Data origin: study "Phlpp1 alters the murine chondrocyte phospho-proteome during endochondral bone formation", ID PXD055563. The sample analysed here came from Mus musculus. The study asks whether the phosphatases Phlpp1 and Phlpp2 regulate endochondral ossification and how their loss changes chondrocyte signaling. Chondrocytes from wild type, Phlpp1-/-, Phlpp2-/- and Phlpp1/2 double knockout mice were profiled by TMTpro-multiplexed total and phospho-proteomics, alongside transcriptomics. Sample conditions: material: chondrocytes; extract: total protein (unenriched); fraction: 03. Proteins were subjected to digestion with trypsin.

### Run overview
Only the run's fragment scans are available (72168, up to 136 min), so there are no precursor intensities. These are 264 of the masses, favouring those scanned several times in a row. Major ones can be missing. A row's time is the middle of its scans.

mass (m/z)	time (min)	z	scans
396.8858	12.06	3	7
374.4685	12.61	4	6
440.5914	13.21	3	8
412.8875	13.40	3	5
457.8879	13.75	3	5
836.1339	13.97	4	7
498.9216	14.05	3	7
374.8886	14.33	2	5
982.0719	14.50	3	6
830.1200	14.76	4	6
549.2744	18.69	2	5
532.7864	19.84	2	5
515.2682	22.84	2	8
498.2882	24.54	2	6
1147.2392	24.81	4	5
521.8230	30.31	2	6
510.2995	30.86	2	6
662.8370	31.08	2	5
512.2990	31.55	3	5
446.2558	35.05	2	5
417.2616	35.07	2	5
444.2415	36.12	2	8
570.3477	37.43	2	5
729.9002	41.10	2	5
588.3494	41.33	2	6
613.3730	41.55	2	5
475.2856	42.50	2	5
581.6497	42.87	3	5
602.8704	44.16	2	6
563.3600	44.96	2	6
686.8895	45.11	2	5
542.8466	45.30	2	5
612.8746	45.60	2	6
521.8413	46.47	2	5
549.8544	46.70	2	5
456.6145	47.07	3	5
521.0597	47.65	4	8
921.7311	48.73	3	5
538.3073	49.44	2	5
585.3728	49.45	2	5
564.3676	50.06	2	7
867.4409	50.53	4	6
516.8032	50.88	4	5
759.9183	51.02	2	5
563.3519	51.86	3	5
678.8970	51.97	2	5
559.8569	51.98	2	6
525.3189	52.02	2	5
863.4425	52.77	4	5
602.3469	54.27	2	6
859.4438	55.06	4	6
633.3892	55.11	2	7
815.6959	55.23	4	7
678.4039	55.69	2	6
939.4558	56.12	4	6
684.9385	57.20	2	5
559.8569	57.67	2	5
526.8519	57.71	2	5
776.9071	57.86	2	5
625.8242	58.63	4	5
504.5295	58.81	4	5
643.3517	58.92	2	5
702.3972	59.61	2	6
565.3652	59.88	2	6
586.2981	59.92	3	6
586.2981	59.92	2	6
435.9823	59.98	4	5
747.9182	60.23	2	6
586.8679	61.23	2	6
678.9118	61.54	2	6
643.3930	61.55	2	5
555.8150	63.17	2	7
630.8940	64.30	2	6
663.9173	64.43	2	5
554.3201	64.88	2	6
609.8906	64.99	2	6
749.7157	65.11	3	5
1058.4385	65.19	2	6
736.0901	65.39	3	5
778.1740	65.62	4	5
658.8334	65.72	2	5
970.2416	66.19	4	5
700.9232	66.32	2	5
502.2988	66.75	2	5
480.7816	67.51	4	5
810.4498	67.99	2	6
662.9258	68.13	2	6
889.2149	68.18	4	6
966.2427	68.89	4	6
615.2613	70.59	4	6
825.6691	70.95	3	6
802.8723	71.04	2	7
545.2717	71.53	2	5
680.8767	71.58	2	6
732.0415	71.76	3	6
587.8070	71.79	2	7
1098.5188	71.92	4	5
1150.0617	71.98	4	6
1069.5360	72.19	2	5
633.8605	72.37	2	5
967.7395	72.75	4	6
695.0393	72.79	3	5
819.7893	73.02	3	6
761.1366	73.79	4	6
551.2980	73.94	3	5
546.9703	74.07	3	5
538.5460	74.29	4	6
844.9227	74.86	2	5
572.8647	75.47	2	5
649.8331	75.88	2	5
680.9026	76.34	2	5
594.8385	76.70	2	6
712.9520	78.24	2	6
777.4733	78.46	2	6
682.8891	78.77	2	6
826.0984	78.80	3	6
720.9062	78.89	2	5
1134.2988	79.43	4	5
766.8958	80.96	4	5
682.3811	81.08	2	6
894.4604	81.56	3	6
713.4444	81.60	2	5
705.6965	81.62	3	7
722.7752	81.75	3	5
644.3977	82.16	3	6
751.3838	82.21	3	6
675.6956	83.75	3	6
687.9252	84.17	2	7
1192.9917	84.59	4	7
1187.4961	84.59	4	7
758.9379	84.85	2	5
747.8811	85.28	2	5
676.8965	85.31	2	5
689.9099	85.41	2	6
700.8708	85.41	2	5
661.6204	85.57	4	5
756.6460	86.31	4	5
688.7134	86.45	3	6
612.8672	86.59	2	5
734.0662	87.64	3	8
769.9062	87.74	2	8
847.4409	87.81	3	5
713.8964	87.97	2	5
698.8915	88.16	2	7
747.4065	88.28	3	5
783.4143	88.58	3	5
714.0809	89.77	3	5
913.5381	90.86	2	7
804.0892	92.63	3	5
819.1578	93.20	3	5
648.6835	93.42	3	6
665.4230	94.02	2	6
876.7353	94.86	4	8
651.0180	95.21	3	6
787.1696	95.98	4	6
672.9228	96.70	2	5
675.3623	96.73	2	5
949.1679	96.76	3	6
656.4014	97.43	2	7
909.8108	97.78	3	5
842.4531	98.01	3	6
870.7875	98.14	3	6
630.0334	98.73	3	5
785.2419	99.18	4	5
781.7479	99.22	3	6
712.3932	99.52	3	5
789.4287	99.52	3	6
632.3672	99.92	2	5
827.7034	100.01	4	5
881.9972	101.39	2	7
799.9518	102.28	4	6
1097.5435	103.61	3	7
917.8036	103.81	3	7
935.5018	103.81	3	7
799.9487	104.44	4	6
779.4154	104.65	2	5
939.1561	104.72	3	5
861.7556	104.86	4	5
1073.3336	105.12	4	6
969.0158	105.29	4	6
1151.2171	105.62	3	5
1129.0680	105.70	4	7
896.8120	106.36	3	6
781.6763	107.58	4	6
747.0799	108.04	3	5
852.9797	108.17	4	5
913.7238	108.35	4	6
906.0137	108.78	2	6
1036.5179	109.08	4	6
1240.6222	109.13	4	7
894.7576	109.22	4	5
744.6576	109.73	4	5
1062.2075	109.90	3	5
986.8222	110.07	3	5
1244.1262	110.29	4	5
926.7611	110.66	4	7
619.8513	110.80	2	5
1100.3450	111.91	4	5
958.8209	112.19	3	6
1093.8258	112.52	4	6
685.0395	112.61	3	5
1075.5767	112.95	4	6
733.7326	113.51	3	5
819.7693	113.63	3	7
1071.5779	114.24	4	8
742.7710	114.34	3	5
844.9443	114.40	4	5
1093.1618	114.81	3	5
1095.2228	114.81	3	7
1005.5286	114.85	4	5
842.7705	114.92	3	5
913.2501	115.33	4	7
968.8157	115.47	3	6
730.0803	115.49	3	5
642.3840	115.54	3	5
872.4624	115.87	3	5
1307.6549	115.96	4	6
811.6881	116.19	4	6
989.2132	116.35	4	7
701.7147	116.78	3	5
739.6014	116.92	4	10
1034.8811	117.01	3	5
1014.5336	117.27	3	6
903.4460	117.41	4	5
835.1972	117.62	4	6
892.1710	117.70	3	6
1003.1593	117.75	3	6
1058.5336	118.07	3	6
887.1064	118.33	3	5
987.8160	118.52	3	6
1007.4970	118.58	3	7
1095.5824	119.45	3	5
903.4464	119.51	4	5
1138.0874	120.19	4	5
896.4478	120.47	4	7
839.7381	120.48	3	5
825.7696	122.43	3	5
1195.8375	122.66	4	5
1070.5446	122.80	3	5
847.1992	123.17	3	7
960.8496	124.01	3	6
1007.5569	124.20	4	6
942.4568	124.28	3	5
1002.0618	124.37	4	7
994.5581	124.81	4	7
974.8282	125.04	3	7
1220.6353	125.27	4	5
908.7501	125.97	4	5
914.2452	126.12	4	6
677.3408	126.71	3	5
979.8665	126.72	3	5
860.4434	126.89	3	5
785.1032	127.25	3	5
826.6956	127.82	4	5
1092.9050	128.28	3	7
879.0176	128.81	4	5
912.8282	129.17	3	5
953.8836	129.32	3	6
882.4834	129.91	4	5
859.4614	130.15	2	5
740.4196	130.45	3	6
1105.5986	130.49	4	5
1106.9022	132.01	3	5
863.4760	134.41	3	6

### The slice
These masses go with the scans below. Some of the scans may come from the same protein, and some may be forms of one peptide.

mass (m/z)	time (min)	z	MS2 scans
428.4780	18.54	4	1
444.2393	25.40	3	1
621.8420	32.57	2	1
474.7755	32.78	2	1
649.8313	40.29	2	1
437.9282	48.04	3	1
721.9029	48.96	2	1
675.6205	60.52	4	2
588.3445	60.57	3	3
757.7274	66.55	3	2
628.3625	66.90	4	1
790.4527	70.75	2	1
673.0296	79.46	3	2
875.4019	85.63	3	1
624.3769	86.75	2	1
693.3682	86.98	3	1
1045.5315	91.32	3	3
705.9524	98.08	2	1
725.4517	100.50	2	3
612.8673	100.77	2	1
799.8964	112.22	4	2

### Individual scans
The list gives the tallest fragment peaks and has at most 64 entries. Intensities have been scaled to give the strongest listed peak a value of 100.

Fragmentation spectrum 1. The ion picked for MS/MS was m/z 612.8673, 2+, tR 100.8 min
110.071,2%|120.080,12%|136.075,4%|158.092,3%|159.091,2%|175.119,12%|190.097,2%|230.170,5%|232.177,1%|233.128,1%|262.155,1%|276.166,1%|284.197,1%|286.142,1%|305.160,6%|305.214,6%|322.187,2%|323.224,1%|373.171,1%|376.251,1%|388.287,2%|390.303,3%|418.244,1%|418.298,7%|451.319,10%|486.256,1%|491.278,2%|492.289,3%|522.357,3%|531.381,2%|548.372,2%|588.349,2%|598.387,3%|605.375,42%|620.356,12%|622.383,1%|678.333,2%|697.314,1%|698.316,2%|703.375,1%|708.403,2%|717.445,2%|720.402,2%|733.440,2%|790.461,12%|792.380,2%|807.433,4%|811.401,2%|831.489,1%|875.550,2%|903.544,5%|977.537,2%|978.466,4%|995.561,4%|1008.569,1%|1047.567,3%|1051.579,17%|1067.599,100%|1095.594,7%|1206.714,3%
Assignments: 175.119 y1 +R, 322.187 y2 +F, 492.289 y4 +GL, 605.375 y5 +L, 720.402 y6 +D, 807.433 y7 +S, 418.298 b1 +[TMTpro]-I, 620.356 b3 +SD, 733.440 b4 +L, 790.461 b5 +G, 903.544 b6 +L, 158.092 y1-NH3, 305.160 y2-NH3, 418.244 y3-NH3, 588.349 y5-NH3, 703.375 y6-NH3, 390.303 a1, 875.550 a6, 284.197 LGL internal, 286.142 DLG internal, 373.171 SDLG internal, 120.080 imm. F, 305.214 whole tag
Leading candidate: [TMTpro]-ISDLGLFR
Confidence: confident, 99%
Competing matches: none
Source protein: Tyrosine-protein kinase transmembrane receptor ROR2 (Ror2, Q9Z138)

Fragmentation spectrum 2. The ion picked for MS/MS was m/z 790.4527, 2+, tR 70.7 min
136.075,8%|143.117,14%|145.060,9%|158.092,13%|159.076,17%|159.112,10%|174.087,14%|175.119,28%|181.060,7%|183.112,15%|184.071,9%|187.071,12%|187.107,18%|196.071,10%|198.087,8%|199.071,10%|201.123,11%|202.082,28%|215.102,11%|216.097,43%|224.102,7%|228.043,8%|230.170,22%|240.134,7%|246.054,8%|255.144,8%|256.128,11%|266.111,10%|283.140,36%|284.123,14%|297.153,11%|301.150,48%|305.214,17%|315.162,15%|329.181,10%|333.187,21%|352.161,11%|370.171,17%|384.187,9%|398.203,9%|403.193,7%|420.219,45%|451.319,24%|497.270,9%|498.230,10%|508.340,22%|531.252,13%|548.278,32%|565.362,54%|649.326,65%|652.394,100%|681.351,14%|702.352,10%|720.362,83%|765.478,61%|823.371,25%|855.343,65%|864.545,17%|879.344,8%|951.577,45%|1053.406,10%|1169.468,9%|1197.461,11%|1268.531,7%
Assignments: 451.319 y1 +K[TMTpro], 508.340 y2 +G, 565.362 y3 +G, 652.394 y4 +S, 765.478 y5 +L, 864.545 y6 +V, 951.577 y7 +S, 202.082 b2 +NS, 301.150 b3 +V, 184.071 b2-H2O, 283.140 b3-H2O, 284.123 b3-NH3, 370.171 b4-H2O, 498.230 b5-H2O, 174.087 a2, 329.181 SQI internal, 305.214 whole tag
Leading candidate: NSVSQISVLSGGK[TMTpro]
Confidence: confident, 99%
Competing matches: none
Source protein: Actin-related protein 2/3 complex subunit 1B (Arpc1b, Q9WV32)

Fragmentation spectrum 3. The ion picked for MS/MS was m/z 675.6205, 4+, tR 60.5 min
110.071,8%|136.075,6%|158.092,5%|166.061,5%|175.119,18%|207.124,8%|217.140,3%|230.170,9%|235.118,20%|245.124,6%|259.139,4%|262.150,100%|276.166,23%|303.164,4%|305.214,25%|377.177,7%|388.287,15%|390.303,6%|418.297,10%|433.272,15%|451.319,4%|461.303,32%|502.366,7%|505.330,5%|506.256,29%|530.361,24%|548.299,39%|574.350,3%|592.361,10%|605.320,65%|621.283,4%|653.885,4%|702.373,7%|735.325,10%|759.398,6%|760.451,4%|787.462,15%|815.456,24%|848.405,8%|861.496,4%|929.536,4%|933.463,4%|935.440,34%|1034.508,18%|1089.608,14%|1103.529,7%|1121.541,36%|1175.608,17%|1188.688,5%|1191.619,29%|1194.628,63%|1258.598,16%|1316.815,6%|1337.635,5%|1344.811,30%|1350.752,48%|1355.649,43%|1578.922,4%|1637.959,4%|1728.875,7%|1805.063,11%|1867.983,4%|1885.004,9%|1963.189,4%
Assignments: 175.119 y1 +R, 276.166 y2 +T, 506.256 y4 +TE, 621.283 y5 +D, 735.325 y6 +N, 848.405 y7 +L, 935.440 y8 +S, 1034.508 y9 +V, 1121.541 y10 +S, 1258.598 y11 +H, 1355.649 y12 +P, 1885.004 y14 +PK[TMTpro], 433.272 b1 +[TMTpro]-Q, 548.299 b2 +D, 605.320 b3 +G, 702.373 b4 +P, 815.456 b5 +L, 1344.811 b7 +PK[TMTpro], 1578.922 b9 +PH, 158.092 y1-NH3, 259.139 y2-NH3, 1103.529 y10-H2O, 1337.635 y12-H2O, 1867.983 y14-NH3, 787.462 a5, 1316.815 a7, 207.124 PH-CO internal, 235.118 PH internal, 502.366 PK[TMTpro]-CO internal, 530.361 PK[TMTpro] internal, 110.071 imm. H, 305.214 whole tag
Leading candidate: [TMTpro]-QDGPLPK[TMTpro]PHSVSLNDTETR
Confidence: confident, 99%
Competing matches: none
Source protein: Vesicle-associated membrane protein-associated protein A (Vapa, Q9WV55)

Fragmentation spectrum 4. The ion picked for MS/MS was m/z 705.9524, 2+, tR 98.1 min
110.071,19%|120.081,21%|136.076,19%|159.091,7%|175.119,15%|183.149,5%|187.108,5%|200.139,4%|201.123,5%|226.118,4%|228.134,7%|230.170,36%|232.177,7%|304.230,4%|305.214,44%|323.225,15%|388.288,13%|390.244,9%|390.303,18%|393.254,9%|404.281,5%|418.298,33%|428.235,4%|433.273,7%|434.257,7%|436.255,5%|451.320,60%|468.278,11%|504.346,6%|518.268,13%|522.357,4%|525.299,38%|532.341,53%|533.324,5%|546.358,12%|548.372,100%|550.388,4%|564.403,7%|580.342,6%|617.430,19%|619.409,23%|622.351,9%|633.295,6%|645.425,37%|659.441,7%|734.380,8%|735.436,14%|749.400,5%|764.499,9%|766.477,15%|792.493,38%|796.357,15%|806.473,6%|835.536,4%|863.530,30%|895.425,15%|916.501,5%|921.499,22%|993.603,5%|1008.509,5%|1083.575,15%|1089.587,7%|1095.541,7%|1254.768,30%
Assignments: 451.320 y1 +K[TMTpro], 548.372 y2 +P, 619.409 y3 +A, 766.477 y4 +F, 993.603 y6 +NI, 418.298 b1 +[TMTpro]-L, 532.341 b2 +N, 645.425 b3 +I, 792.493 b4 +F, 863.530 b5 +A, 390.303 a1, 504.346 a2, 617.430 a3, 764.499 a4, 835.536 a5, 200.139 NI-CO internal, 228.134 NI internal, 120.081 imm. F, 305.214 whole tag
Leading candidate: [TMTpro]-LNIFAPK[TMTpro]
Confidence: confident, 99%
Competing matches: none
Source protein: Solute carrier family 35 member E3 (Slc35e3, Q6PGC7)

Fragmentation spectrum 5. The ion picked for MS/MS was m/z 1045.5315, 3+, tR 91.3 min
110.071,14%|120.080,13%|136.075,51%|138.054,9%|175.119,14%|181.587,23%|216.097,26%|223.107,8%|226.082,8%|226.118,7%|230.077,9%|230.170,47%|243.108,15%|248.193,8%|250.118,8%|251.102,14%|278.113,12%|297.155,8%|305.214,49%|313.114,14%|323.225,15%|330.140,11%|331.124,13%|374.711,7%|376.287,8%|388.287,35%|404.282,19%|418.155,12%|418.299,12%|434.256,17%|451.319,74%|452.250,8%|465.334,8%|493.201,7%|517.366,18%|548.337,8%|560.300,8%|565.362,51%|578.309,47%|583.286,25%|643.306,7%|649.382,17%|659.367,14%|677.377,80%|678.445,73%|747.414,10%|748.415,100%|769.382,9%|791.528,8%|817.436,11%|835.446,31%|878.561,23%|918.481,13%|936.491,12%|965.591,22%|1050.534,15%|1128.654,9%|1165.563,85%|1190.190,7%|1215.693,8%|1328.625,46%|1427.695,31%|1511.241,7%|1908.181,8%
Assignments: 451.319 y1 +K[TMTpro], 565.362 y2 +N, 678.445 y3 +L, 791.528 y4 +I, 878.561 y5 +S, 965.591 y6 +S, 1128.654 y7 +Y, 1215.693 y8 +S, 434.256 b1 +[TMTpro]-E, 578.309 b3 +GS, 677.377 b4 +V, 748.415 b5 +A, 835.446 b6 +S, 936.491 b7 +T, 1050.534 b8 +N, 1165.563 b9 +D, 1328.625 b10 +Y, 1427.695 b11 +V, 548.337 y2-NH3, 560.300 b3-H2O, 659.367 b4-H2O, 817.436 b6-H2O, 918.481 b7-H2O, 649.382 a4, 216.097 TN internal, 223.107 YS-CO internal, 230.077 ND internal, 243.108 QN internal, 250.118 NY-CO internal, 251.102 YS internal, 278.113 NY internal, 313.114 TND-H2O internal, 330.140 SQN internal, 331.124 TND internal, 418.155 STND internal, 493.201 SQNY internal, 136.075 imm. Y, 305.214 whole tag
Leading candidate: [TMTpro]-EGSVASTNDYVSQNYSYSSILNK[TMTpro]
Confidence: confident, 99%
Competing matches: none
Source protein: Ubiquitin carboxyl-terminal hydrolase 47 (Usp47, Q8BY87)

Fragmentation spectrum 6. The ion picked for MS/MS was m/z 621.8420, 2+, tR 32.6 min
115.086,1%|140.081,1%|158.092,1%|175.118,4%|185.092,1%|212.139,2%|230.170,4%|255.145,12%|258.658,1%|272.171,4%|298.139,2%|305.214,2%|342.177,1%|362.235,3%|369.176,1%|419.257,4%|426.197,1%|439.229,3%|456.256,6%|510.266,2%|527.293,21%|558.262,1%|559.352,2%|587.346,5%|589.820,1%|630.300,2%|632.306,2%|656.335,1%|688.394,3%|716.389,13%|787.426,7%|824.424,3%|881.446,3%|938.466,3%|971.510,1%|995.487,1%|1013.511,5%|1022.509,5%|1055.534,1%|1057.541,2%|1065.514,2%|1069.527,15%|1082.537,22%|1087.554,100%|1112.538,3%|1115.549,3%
Assignments: 175.118 y1 +R, 272.171 y2 +P, 456.256 y4 +PS, 527.293 y5 +A, 656.335 y6 +E, 824.424 y8 +PA, 881.446 y9 +G, 362.235 b1 +[TMTpro]-G, 419.257 b2 +G, 587.346 b4 +PA, 716.389 b5 +E, 787.426 b6 +A, 971.510 b8 +PS, 158.092 y1-NH3, 255.145 y2-NH3, 342.177 y3-NH3, 439.229 y4-NH3, 510.266 y5-NH3, 559.352 a4, 688.394 a5, 298.139 PAE internal, 369.176 PAEA internal, 305.214 whole tag
Leading candidate: [TMTpro]-GGPAEAPSPR
Confidence: confident, 99%
Competing matches: none
Source protein: Transmembrane protein 245 (Tmem245, B1AZA5)

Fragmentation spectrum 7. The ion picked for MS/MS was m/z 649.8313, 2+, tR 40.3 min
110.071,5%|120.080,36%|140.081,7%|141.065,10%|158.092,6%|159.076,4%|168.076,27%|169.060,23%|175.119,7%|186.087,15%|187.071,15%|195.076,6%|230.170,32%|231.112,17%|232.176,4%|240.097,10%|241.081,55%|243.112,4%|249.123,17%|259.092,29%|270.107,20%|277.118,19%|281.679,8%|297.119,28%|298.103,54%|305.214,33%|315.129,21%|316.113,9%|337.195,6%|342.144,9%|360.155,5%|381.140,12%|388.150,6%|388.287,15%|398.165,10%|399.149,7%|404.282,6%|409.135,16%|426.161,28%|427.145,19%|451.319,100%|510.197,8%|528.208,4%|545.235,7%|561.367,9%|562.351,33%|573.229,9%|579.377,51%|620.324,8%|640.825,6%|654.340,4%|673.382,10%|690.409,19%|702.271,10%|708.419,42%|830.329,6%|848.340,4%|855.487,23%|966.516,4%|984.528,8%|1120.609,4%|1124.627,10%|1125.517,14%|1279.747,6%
Assignments: 451.319 y1 +K[TMTpro], 579.377 y2 +Q, 708.419 y3 +E, 855.487 y4 +F, 984.528 y5 +E, 186.087 b2 +QG, 315.129 b3 +E, 848.340 b7, 561.367 y2-H2O, 562.351 y2-NH3, 690.409 y3-H2O, 966.516 y5-H2O, 168.076 b2-H2O, 169.060 b2-NH3, 297.119 b3-H2O, 298.103 b3-NH3, 426.161 b4-H2O, 427.145 b4-NH3, 573.229 b5-H2O, 702.271 b6-H2O, 830.329 b7-H2O, 158.092 a2, 640.825 prec-H2O++, 159.076 GE-CO internal, 187.071 GE internal, 241.081 EE-H2O internal, 249.123 EF-CO internal, 259.092 EE internal, 277.118 EF internal, 316.113 GEE internal, 120.080 imm. F, 305.214 whole tag
Leading candidate: QGEEFEQK[TMTpro]
Confidence: confident, 99%
Competing matches: none
Source protein: Adenylate kinase isoenzyme 1 (Ak1, Q9R0Y5)

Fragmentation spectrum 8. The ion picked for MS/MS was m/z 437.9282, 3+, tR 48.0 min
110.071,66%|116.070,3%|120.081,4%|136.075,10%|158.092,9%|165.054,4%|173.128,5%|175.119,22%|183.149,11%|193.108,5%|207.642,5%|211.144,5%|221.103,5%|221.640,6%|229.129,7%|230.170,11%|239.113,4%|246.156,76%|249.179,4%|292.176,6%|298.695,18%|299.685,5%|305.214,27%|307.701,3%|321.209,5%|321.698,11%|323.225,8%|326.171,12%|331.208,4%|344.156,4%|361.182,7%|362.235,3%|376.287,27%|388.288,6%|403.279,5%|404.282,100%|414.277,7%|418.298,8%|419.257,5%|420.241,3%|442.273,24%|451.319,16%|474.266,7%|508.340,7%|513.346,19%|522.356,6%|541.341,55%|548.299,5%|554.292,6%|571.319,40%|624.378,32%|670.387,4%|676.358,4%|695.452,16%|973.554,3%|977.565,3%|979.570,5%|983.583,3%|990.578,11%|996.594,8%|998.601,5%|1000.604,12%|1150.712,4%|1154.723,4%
Assignments: 175.119 y1 +R, 246.156 y2 +A, 361.182 y3 +D, 474.266 y4 +L, 571.319 y5 +P, 670.387 y6 +V, 404.282 b1 +[TMTpro]-V, 541.341 b2 +H, 321.698 b3++ +T, 158.092 y1-NH3, 229.129 y2-NH3, 344.156 y3-NH3, 554.292 y5-NH3, 624.378 b3-H2O, 376.287 a1, 513.346 a2, 183.149 PL-CO internal, 211.144 PL internal, 221.103 HT-H2O internal, 239.113 HT internal, 326.171 PLD internal, 110.071 imm. H, 305.214 whole tag
Leading candidate: [TMTpro]-VHTVPLDAR
Confidence: confident, 99%
Competing matches: none
Source protein: RISC-loading complex subunit TARBP2 (Tarbp2, P97473)

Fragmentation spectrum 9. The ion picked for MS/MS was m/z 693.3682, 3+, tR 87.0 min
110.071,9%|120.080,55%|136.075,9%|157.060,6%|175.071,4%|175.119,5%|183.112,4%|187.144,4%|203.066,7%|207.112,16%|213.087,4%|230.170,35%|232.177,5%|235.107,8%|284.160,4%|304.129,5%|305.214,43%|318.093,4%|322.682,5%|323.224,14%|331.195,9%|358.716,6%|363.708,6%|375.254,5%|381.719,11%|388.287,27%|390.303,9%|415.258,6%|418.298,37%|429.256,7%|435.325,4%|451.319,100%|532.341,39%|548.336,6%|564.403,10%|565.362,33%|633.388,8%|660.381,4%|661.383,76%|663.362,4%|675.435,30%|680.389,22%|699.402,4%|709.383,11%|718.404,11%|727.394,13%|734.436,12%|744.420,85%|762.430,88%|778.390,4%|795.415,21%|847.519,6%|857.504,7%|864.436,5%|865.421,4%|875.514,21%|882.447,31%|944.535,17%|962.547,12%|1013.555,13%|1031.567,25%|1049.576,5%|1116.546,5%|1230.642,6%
Assignments: 451.319 y1 +K[TMTpro], 565.362 y2 +N, 680.389 y3 +D, 795.415 y4 +D, 882.447 y5 +S, 1116.546 y7 +SF, 418.298 b1 +[TMTpro]-L, 532.341 b2 +N, 661.383 b3 +E, 762.430 b4 +T, 875.514 b5 +L, 962.547 b6 +S, 1049.576 b7 +S, 548.336 y2-NH3, 663.362 y3-NH3, 778.390 y4-NH3, 864.436 y5-H2O, 865.421 y5-NH3, 744.420 b4-H2O, 857.504 b5-H2O, 944.535 b6-H2O, 1031.567 b7-H2O, 390.303 a1, 633.388 a3, 734.436 a4, 847.519 a5, 157.060 SS-H2O internal, 175.071 SS internal, 203.066 SD internal, 207.112 SF-CO internal, 235.107 SF internal, 318.093 SDD internal, 120.080 imm. F, 305.214 whole tag
Leading candidate: [TMTpro]-LNETLSSFSDDNK[TMTpro]
Confidence: confident, 99%
Competing matches: none
Source protein: Ubiquitin carboxyl-terminal hydrolase 47 (Usp47, Q8BY87)

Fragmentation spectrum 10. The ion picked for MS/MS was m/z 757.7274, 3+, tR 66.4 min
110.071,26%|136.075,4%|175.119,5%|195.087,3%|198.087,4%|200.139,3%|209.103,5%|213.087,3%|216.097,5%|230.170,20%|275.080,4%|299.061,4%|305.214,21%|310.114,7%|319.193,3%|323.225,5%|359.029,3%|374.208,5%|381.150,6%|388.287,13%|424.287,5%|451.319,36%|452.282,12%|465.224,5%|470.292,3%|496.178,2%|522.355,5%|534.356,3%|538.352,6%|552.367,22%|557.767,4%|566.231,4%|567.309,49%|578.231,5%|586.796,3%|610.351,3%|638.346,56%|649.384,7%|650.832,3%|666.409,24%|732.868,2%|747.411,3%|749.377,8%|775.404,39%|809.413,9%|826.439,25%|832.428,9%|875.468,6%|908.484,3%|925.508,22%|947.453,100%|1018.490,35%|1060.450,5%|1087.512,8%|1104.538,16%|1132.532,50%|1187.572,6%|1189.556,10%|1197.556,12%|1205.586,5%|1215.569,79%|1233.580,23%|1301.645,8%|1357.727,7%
Assignments: 451.319 y1 +K[TMTpro], 552.367 y2 +T, 666.409 y3 +N, 826.439 y4 +C[Carbamidomethyl], 925.508 y5 +V, 452.282 b1 +[TMTpro]-F, 567.309 b2 +N[Deamidated], 638.346 b3 +A, 775.404 b4 +H, 832.428 b5 +G, 947.453 b6 +D, 1018.490 b7 +A, 1132.532 b8 +N, 1233.580 b9 +T, 534.356 y2-H2O, 649.384 y3-NH3, 809.413 y4-NH3, 908.484 y5-NH3, 465.224 b6-H2O++, 557.767 b8-H2O++, 1215.569 b9-H2O, 424.287 a1, 610.351 a3, 747.411 a4, 1104.538 a8, 1205.586 a9, 195.087 HG internal, 198.087 NT-H2O internal, 209.103 AH internal, 216.097 NT internal, 275.080 C[Carbamidomethyl]N internal, 310.114 HGD internal, 381.150 N[Deamidated]AHG internal, 110.071 imm. H, 305.214 whole tag
Leading candidate: [TMTpro]-FN[Deamidated]AHGDANTIVC[Carbamidomethyl]NTK[TMTpro]
Confidence: confident, 99%
Competing matches: none
Source protein: Galectin-1 (Lgals1, P16045)

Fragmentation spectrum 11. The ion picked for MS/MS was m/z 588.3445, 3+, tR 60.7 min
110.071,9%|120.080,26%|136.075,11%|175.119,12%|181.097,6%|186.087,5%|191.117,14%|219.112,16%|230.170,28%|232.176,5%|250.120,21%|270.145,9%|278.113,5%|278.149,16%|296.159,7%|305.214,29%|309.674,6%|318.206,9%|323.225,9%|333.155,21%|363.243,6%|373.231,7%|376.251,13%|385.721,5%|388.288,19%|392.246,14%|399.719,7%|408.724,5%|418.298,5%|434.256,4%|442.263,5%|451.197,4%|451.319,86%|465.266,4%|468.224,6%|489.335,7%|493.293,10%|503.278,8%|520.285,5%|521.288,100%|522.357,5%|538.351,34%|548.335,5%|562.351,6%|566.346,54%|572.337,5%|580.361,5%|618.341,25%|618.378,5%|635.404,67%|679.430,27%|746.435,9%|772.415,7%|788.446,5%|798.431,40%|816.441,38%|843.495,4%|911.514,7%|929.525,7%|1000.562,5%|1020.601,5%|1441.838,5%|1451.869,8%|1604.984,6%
Assignments: 451.319 y1 +K[TMTpro], 538.351 y2 +S, 635.404 y3 +P, 318.206 y3++, 392.246 b1 +[TMTpro]-S, 521.288 b2 +E, 618.341 b3 +P, 816.441 b5 +PT, 929.525 b6 +L, 1000.562 b7 +A, 618.378 y3-NH3, 746.435 y4-NH3, 373.231 y4-H2O++, 503.278 b2-H2O, 798.431 b5-H2O, 911.514 b6-H2O, 493.293 a2, 788.446 a5, 278.149 PPT-H2O internal, 296.159 PPT internal, 305.214 whole tag
Leading candidate: [TMTpro]-SEPPTLAQPSK[TMTpro]
Confidence: confident, 99%
Competing matches: none
Source protein: STE20-like serine/threonine-protein kinase (Slk, O54988)

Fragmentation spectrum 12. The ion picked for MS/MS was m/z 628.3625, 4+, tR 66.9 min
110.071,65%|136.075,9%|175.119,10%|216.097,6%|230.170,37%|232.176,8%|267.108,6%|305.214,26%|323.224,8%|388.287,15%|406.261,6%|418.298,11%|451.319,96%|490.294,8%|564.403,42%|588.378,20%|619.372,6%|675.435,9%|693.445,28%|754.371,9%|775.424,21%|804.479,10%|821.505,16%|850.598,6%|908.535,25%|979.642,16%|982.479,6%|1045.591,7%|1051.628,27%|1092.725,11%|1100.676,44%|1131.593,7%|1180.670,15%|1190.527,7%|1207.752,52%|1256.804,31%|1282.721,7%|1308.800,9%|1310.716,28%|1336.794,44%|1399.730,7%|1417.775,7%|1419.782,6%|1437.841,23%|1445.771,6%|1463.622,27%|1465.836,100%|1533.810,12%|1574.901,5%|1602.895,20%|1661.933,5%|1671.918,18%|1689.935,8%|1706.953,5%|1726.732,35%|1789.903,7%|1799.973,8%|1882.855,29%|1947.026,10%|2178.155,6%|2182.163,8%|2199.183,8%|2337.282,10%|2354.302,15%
Assignments: 451.319 y1 +K[TMTpro], 564.403 y2 +L, 693.445 y3 +E, 821.505 y4 +Q, 908.535 y5 +S, 1045.591 y6 +H, 418.298 b1 +[TMTpro]-L, 850.598 b2 +K[TMTpro], 979.642 b3 +E, 1092.725 b4 +L, 1207.752 b5 +D, 1336.794 b6 +E, 1465.836 b7 +E, 1602.895 b8 +H, 1689.935 b9 +S, 1947.026 b11 +QE, 675.435 y3-H2O, 804.479 y4-NH3, 1671.918 b9-H2O, 1799.973 b10-H2O, 1308.800 a6, 1437.841 a7, 1574.901 a8, 1661.933 a9, 216.097 SQ internal, 267.108 EH internal, 110.071 imm. H, 305.214 whole tag
Leading candidate: [TMTpro]-LK[TMTpro]ELDEEHSQELK[TMTpro]
Confidence: confident, 99%
Competing matches: none
Source protein: STE20-like serine/threonine-protein kinase (Slk, O54988)

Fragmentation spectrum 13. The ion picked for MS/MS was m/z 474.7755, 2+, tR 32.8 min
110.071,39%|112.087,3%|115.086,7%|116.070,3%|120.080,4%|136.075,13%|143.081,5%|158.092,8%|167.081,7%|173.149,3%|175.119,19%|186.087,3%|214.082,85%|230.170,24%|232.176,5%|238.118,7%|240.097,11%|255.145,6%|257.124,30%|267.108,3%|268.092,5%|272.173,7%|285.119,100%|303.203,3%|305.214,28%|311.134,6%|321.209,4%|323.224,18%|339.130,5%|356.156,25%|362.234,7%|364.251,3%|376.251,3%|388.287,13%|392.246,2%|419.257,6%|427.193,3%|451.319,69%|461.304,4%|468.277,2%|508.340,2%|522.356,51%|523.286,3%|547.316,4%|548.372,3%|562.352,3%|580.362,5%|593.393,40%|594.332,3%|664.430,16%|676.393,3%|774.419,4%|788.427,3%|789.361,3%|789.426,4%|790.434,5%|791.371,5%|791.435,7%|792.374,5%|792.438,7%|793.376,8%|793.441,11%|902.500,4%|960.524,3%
Assignments: 451.319 y1 +K[TMTpro], 522.356 y2 +A, 593.393 y3 +A, 664.430 y4 +A, 214.082 b2 +[Acetyl]-GN, 285.119 b3 +A, 356.156 b4 +A, 427.193 b5 +A, 267.108 b3-H2O, 268.092 b3-NH3, 339.130 b4-NH3, 186.087 a2, 257.124 a3, 115.086 AA-CO internal, 143.081 AA internal, 305.214 whole tag
Leading candidate: [Acetyl]-GNAAAAK[TMTpro]
Confidence: confident, 98%
Competing matches: none
Source protein: cAMP-dependent protein kinase catalytic subunit alpha (Prkaca, P05132)

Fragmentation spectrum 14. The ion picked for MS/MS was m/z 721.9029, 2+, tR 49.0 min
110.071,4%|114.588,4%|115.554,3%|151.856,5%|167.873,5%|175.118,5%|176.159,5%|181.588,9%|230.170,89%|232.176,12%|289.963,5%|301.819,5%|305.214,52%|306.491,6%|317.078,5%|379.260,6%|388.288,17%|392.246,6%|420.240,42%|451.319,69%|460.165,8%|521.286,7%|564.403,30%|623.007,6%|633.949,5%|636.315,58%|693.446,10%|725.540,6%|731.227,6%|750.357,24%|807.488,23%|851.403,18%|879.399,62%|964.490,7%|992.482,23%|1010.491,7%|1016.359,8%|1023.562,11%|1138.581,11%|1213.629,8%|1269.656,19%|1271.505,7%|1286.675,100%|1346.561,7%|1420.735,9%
Assignments: 451.319 y1 +K[TMTpro], 564.403 y2 +L, 693.446 y3 +E, 807.488 y4 +N, 1023.562 y6 +TD, 420.240 b1 +[TMTpro]-D, 521.286 b2 +T, 636.315 b3 +D, 750.357 b4 +N, 879.399 b5 +E, 992.482 b6 +L, 392.246 a1, 851.403 a5, 964.490 a6, 460.165 TDNE internal, 305.214 whole tag
Leading candidate: [TMTpro]-DTDNELK[TMTpro]
Confidence: confident, 99%
Competing matches: none
Source protein: Metal transporter CNNM4 (Cnnm4, Q69ZF7)

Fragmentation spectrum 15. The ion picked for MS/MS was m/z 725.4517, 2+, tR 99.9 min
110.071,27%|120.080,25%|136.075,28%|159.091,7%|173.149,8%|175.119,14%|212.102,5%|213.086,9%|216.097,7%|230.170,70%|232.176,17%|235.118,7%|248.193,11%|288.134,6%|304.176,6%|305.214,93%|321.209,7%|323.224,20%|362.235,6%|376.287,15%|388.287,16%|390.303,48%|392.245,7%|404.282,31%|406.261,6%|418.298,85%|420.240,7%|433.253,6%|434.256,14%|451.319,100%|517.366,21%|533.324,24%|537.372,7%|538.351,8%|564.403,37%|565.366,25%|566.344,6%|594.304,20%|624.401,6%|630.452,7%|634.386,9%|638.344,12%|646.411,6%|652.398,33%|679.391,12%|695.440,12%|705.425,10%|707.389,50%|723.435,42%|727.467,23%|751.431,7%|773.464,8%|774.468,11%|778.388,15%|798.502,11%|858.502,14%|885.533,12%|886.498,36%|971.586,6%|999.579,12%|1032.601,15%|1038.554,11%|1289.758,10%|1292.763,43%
Assignments: 451.319 y1 +K[TMTpro], 564.403 y2 +I, 727.467 y3 +Y, 798.502 y4 +A, 885.533 y5 +S, 1032.601 y6 +F, 418.298 b1 +[TMTpro]-I, 565.366 b2 +F, 652.398 b3 +S, 723.435 b4 +A, 886.498 b5 +Y, 999.579 b6 +I, 634.386 b3-H2O, 705.425 b4-H2O, 390.303 a1, 537.372 a2, 624.401 a3, 695.440 a4, 858.502 a5, 971.586 a6, 120.080 imm. F, 136.075 imm. Y, 305.214 whole tag
Leading candidate: [TMTpro]-IFSAYIK[TMTpro]
Confidence: confident, 99%
Competing matches: none
Source protein: Actin-related protein 2/3 complex subunit 1B (Arpc1b, Q9WV32)

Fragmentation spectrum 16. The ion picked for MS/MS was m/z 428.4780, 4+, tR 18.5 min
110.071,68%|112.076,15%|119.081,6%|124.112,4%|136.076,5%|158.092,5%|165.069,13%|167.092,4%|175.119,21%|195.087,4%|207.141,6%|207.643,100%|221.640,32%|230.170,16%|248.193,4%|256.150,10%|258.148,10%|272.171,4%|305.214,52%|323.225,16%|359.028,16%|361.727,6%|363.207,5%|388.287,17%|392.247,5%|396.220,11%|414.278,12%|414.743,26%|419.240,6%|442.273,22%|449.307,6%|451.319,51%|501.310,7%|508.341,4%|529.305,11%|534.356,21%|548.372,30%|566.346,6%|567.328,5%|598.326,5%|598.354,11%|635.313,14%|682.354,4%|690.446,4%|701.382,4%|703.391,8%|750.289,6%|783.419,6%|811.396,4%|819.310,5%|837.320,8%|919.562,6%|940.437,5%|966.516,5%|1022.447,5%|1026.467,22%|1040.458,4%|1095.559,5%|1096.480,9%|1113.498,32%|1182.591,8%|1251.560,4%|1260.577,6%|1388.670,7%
Assignments: 451.319 y1 +K[TMTpro], 566.346 y2 +D, 361.727 y3++ +R, 419.240 y4++ +D, 966.516 y5 +E, 1095.559 y6 +E, 1182.591 y7 +S, 635.313 y8++ +S, 442.273 b1 +[TMTpro]-H, 221.640 b1++, 529.305 b2 +S, 1260.577 b8, 256.150 b2-H2O++, 598.326 b3-H2O, 414.278 a1, 501.310 a2, 110.071 imm. H, 305.214 whole tag
Leading candidate: [TMTpro]-HSSEEDRDK[TMTpro]
Confidence: confident, 99%
Competing matches: none
Source protein: Serine/threonine-protein kinase PRP4 homolog (Prp4k, Q61136)

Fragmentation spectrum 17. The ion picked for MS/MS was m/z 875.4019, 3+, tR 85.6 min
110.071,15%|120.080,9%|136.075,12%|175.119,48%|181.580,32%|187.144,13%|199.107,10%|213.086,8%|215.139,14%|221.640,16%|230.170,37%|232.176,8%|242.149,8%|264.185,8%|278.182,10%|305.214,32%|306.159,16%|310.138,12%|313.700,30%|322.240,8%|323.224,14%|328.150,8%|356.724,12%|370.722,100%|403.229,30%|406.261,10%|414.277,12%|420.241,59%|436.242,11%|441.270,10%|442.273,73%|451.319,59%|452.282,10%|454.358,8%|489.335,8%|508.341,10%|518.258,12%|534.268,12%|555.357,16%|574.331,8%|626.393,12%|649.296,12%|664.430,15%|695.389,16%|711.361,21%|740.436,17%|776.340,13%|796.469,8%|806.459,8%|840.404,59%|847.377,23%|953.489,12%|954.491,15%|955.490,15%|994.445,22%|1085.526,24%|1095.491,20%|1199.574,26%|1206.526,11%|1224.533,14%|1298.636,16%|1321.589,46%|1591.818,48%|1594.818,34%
Assignments: 175.119 y1 +R, 403.229 y3 +ID, 518.258 y4 +D, 776.340 y6 +EE, 847.377 y7 +A, 994.445 y8 +F, 1095.491 y9 +T, 1224.533 y10 +E, 1321.589 y11 +P, 442.273 b1 +[TMTpro]-H, 221.640 b1++, 555.357 b2 +L, 278.182 b2++, 626.393 b3 +A, 313.700 b3++, 740.436 b4 +N, 370.722 b4++, 436.242 b5++ +M, 1206.526 y10-H2O, 414.277 a1, 213.086 DP internal, 310.138 PET-H2O internal, 328.150 PET internal, 110.071 imm. H, 120.080 imm. F, 305.214 whole tag
Leading candidate: [TMTpro]-HLANMMGEDPETFAEEDIDR
Confidence: confident, 99%
Competing matches: none
Source protein: Small ribosomal subunit protein uS9m (Mrps9, Q9D7N3)
Likely co-fragmented peptide: [TMTpro]-DYQELMNVK[TMTpro] (2+), giving 451.319 y1, 664.430 y3, 711.361 b3, 840.404 b4, 953.489 b5

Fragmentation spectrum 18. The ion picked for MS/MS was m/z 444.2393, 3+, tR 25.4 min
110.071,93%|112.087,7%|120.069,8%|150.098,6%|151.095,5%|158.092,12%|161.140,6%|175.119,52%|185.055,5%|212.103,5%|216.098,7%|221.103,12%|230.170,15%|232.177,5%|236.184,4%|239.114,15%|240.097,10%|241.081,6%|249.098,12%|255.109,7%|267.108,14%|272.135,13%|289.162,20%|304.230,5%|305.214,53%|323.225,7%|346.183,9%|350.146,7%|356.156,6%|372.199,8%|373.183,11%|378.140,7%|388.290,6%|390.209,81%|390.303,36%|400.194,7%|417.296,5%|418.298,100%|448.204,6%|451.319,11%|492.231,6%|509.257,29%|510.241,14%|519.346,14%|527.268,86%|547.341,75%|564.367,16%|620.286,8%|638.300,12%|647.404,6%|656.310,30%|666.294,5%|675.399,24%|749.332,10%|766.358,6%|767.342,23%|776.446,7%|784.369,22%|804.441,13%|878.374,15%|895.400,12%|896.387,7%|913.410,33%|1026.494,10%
Assignments: 175.119 y1 +R, 289.162 y2 +N, 390.209 y3 +T, 527.268 y4 +H, 656.310 y5 +E, 784.369 y6 +Q, 913.410 y7 +E, 418.298 b1 +[TMTpro]-L, 547.341 b2 +E, 675.399 b3 +Q, 804.441 b4 +E, 158.092 y1-NH3, 272.135 y2-NH3, 372.199 y3-H2O, 373.183 y3-NH3, 509.257 y4-H2O, 510.241 y4-NH3, 638.300 y5-H2O, 766.358 y6-H2O, 767.342 y6-NH3, 895.400 y7-H2O, 896.387 y7-NH3, 448.204 y7-H2O++, 390.303 a1, 519.346 a2, 647.404 a3, 776.446 a4, 216.098 TN internal, 221.103 HT-H2O internal, 239.114 HT internal, 249.098 EH-H2O internal, 267.108 EH internal, 110.071 imm. H, 112.087 imm. R-NH3, 305.214 whole tag
Leading candidate: [TMTpro]-LEQEHTNR
Confidence: confident, 99%
Competing matches: none
Source protein: STE20-like serine/threonine-protein kinase (Slk, O54988)

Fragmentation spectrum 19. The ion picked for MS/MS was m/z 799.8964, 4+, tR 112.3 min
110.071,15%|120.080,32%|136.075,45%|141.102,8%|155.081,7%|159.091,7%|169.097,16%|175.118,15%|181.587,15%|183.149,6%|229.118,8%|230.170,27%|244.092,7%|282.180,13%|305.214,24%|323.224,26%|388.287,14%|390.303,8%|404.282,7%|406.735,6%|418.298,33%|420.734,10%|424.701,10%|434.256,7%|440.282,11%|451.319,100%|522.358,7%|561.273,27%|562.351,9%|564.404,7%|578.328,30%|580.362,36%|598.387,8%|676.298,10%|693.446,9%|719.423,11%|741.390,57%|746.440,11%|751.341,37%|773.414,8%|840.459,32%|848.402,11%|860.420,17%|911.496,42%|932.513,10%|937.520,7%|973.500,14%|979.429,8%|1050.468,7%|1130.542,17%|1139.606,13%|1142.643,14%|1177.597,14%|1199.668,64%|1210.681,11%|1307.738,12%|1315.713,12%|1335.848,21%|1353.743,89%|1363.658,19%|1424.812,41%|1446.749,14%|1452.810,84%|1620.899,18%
Assignments: none made
Leading candidate: no confident match

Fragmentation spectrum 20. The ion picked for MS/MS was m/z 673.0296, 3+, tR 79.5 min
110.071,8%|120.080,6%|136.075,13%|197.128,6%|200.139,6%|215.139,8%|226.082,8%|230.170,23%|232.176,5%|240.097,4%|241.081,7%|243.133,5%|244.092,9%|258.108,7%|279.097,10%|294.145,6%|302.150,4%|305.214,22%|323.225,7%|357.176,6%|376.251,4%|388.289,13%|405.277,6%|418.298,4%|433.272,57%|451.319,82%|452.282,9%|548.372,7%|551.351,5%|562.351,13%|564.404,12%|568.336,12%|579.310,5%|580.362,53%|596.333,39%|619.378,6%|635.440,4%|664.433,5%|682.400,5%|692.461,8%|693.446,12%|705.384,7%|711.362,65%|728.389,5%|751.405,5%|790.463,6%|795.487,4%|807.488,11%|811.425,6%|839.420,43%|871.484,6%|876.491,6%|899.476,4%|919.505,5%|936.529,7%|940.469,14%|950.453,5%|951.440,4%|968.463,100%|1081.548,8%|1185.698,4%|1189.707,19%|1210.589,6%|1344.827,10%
Assignments: 451.319 y1 +K[TMTpro], 580.362 y2 +E, 693.446 y3 +L, 807.488 y4 +N, 936.529 y5 +E, 433.272 b1 +[TMTpro]-Q, 596.333 b2 +Y, 711.362 b3 +D, 839.420 b4 +Q, 968.463 b5 +E, 1081.548 b6 +I, 1210.589 b7 +E, 562.351 y2-H2O, 790.463 y4-NH3, 919.505 y5-NH3, 579.310 b2-NH3, 950.453 b5-H2O, 951.440 b5-NH3, 405.277 a1, 568.336 a2, 811.425 a4, 940.469 a5, 215.139 EI-CO internal, 240.097 QE-H2O internal, 243.133 EI internal, 244.092 DQ internal, 258.108 QE internal, 279.097 YD internal, 357.176 IEN internal, 136.075 imm. Y, 305.214 whole tag
Leading candidate: [TMTpro]-QYDQEIENLEK[TMTpro]
Confidence: confident, 99%
Competing matches: none
Source protein: STE20-like serine/threonine-protein kinase (Slk, O54988)

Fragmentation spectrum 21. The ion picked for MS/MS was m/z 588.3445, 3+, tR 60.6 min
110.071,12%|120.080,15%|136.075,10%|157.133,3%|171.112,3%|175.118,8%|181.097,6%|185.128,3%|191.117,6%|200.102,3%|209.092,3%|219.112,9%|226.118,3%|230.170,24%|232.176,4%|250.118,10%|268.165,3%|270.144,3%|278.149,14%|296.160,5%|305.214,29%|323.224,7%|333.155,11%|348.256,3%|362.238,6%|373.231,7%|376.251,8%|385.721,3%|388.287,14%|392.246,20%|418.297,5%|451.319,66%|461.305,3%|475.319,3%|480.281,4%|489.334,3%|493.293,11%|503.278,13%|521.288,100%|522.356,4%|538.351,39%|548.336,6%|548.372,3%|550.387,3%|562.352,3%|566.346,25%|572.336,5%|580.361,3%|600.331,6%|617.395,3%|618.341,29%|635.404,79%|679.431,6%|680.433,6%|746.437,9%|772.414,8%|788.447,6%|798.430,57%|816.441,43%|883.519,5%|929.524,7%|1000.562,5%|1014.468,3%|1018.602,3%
Same precursor as scan 11 and at about the same time. Recurring here: scan 11's b2, b3, b5, b6, b7, y1, y2 and y3.
Assignments: 451.319 y1 +K[TMTpro], 538.351 y2 +S, 635.404 y3 +P, 392.246 b1 +[TMTpro]-S, 521.288 b2 +E, 618.341 b3 +P, 816.441 b5 +PT, 929.524 b6 +L, 1000.562 b7 +A, 617.395 y3-H2O, 746.437 y4-NH3, 373.231 y4-H2O++, 503.278 b2-H2O, 600.331 b3-H2O, 798.430 b5-H2O, 493.293 a2, 788.447 a5, 157.133 LA-CO internal, 185.128 LA internal, 200.102 AQ internal, 226.118 QP internal, 278.149 PPT-H2O internal, 296.160 PPT internal, 480.281 PPTLA internal, 305.214 whole tag
Leading candidate: [TMTpro]-SEPPTLAQPSK[TMTpro]
Confidence: confident, 99%
Competing matches: none
Source protein: STE20-like serine/threonine-protein kinase (Slk, O54988)

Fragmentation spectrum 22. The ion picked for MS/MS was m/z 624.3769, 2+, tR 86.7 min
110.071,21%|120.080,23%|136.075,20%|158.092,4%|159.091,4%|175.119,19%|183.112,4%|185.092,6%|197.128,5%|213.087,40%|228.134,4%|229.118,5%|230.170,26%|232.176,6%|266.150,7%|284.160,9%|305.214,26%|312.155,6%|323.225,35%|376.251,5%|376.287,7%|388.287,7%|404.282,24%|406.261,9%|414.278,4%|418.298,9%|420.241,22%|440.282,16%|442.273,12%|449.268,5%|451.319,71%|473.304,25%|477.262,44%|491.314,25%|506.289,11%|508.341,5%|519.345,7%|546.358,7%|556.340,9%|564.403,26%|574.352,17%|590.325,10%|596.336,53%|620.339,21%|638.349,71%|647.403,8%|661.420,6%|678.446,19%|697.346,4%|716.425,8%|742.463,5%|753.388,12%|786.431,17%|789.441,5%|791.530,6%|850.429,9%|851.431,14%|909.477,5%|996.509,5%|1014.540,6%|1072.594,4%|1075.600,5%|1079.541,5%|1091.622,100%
Assignments: 175.119 y1 +R, 742.463 y6, 506.289 b2 +[TMTpro]-SN, 716.425 b4 +PL, 158.092 y1-NH3, 420.241 y7-NH3++, 305.214 whole tag
Leading candidate: [TMTpro]-SNPLILMR
Confidence: probable, 90%
Competing matches: none
Source protein: Tyrosine-protein kinase transmembrane receptor ROR2 (Ror2, Q9Z138)

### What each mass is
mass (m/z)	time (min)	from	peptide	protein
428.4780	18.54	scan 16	[TMTpro]-HSSEEDRDK[TMTpro]	Prp4k
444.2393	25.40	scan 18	[TMTpro]-LEQEHTNR	Slk
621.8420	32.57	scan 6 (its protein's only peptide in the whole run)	[TMTpro]-GGPAEAPSPR	Tmem245 (rests on one peptide)
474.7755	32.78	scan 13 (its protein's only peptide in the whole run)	[Acetyl]-GNAAAAK[TMTpro]	Prkaca (rests on one peptide)
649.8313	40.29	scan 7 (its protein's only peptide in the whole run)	QGEEFEQK[TMTpro]	Ak1 (rests on one peptide)
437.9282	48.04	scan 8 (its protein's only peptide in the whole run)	[TMTpro]-VHTVPLDAR	Tarbp2 (rests on one peptide)
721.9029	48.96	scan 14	[TMTpro]-DTDNELK[TMTpro]	Cnnm4
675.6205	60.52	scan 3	[TMTpro]-QDGPLPK[TMTpro]PHSVSLNDTETR	Vapa
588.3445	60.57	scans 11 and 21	[TMTpro]-SEPPTLAQPSK[TMTpro]	Slk
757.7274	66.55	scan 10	[TMTpro]-FN[Deamidated]AHGDANTIVC[Carbamidomethyl]NTK[TMTpro]	Lgals1
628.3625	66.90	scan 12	[TMTpro]-LK[TMTpro]ELDEEHSQELK[TMTpro]	Slk
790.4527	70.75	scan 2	NSVSQISVLSGGK[TMTpro]	Arpc1b
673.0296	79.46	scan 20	[TMTpro]-QYDQEIENLEK[TMTpro]	Slk
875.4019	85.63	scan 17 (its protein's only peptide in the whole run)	[TMTpro]-HLANMMGEDPETFAEEDIDR	Mrps9 (rests on one peptide)
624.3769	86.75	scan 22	[TMTpro]-SNPLILMR	Ror2
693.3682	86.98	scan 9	[TMTpro]-LNETLSSFSDDNK[TMTpro]	Usp47
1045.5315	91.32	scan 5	[TMTpro]-EGSVASTNDYVSQNYSYSSILNK[TMTpro]	Usp47
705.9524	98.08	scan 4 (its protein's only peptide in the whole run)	[TMTpro]-LNIFAPK[TMTpro]	Slc35e3 (rests on one peptide)
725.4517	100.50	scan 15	[TMTpro]-IFSAYIK[TMTpro]	Arpc1b
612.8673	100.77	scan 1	[TMTpro]-ISDLGLFR	Ror2
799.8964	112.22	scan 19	no label	-

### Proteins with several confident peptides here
- Scans 1 and 22: 2 peptides of Tyrosine-protein kinase transmembrane receptor ROR2 (Ror2, Q9Z138). These scans cover residues 273-280 and 631-638 of its 944 residues.
- Scans 2 and 15: 2 peptides of Actin-related protein 2/3 complex subunit 1B (Arpc1b, Q9WV32). These scans cover residues 168-174 and 327-339 of its 372 residues.
- Scans 5 and 9: 2 peptides of Ubiquitin carboxyl-terminal hydrolase 47 (Usp47, Q8BY87). These scans cover residues 160-182 and 1098-1110 of its 1376 residues.
- Scans 11, 12, 18, 20 and 21: 4 peptides of STE20-like serine/threonine-protein kinase (Slk, O54988). These scans cover residues 250-260, 871-881, 890-897 and 1162-1174 of its 1233 residues.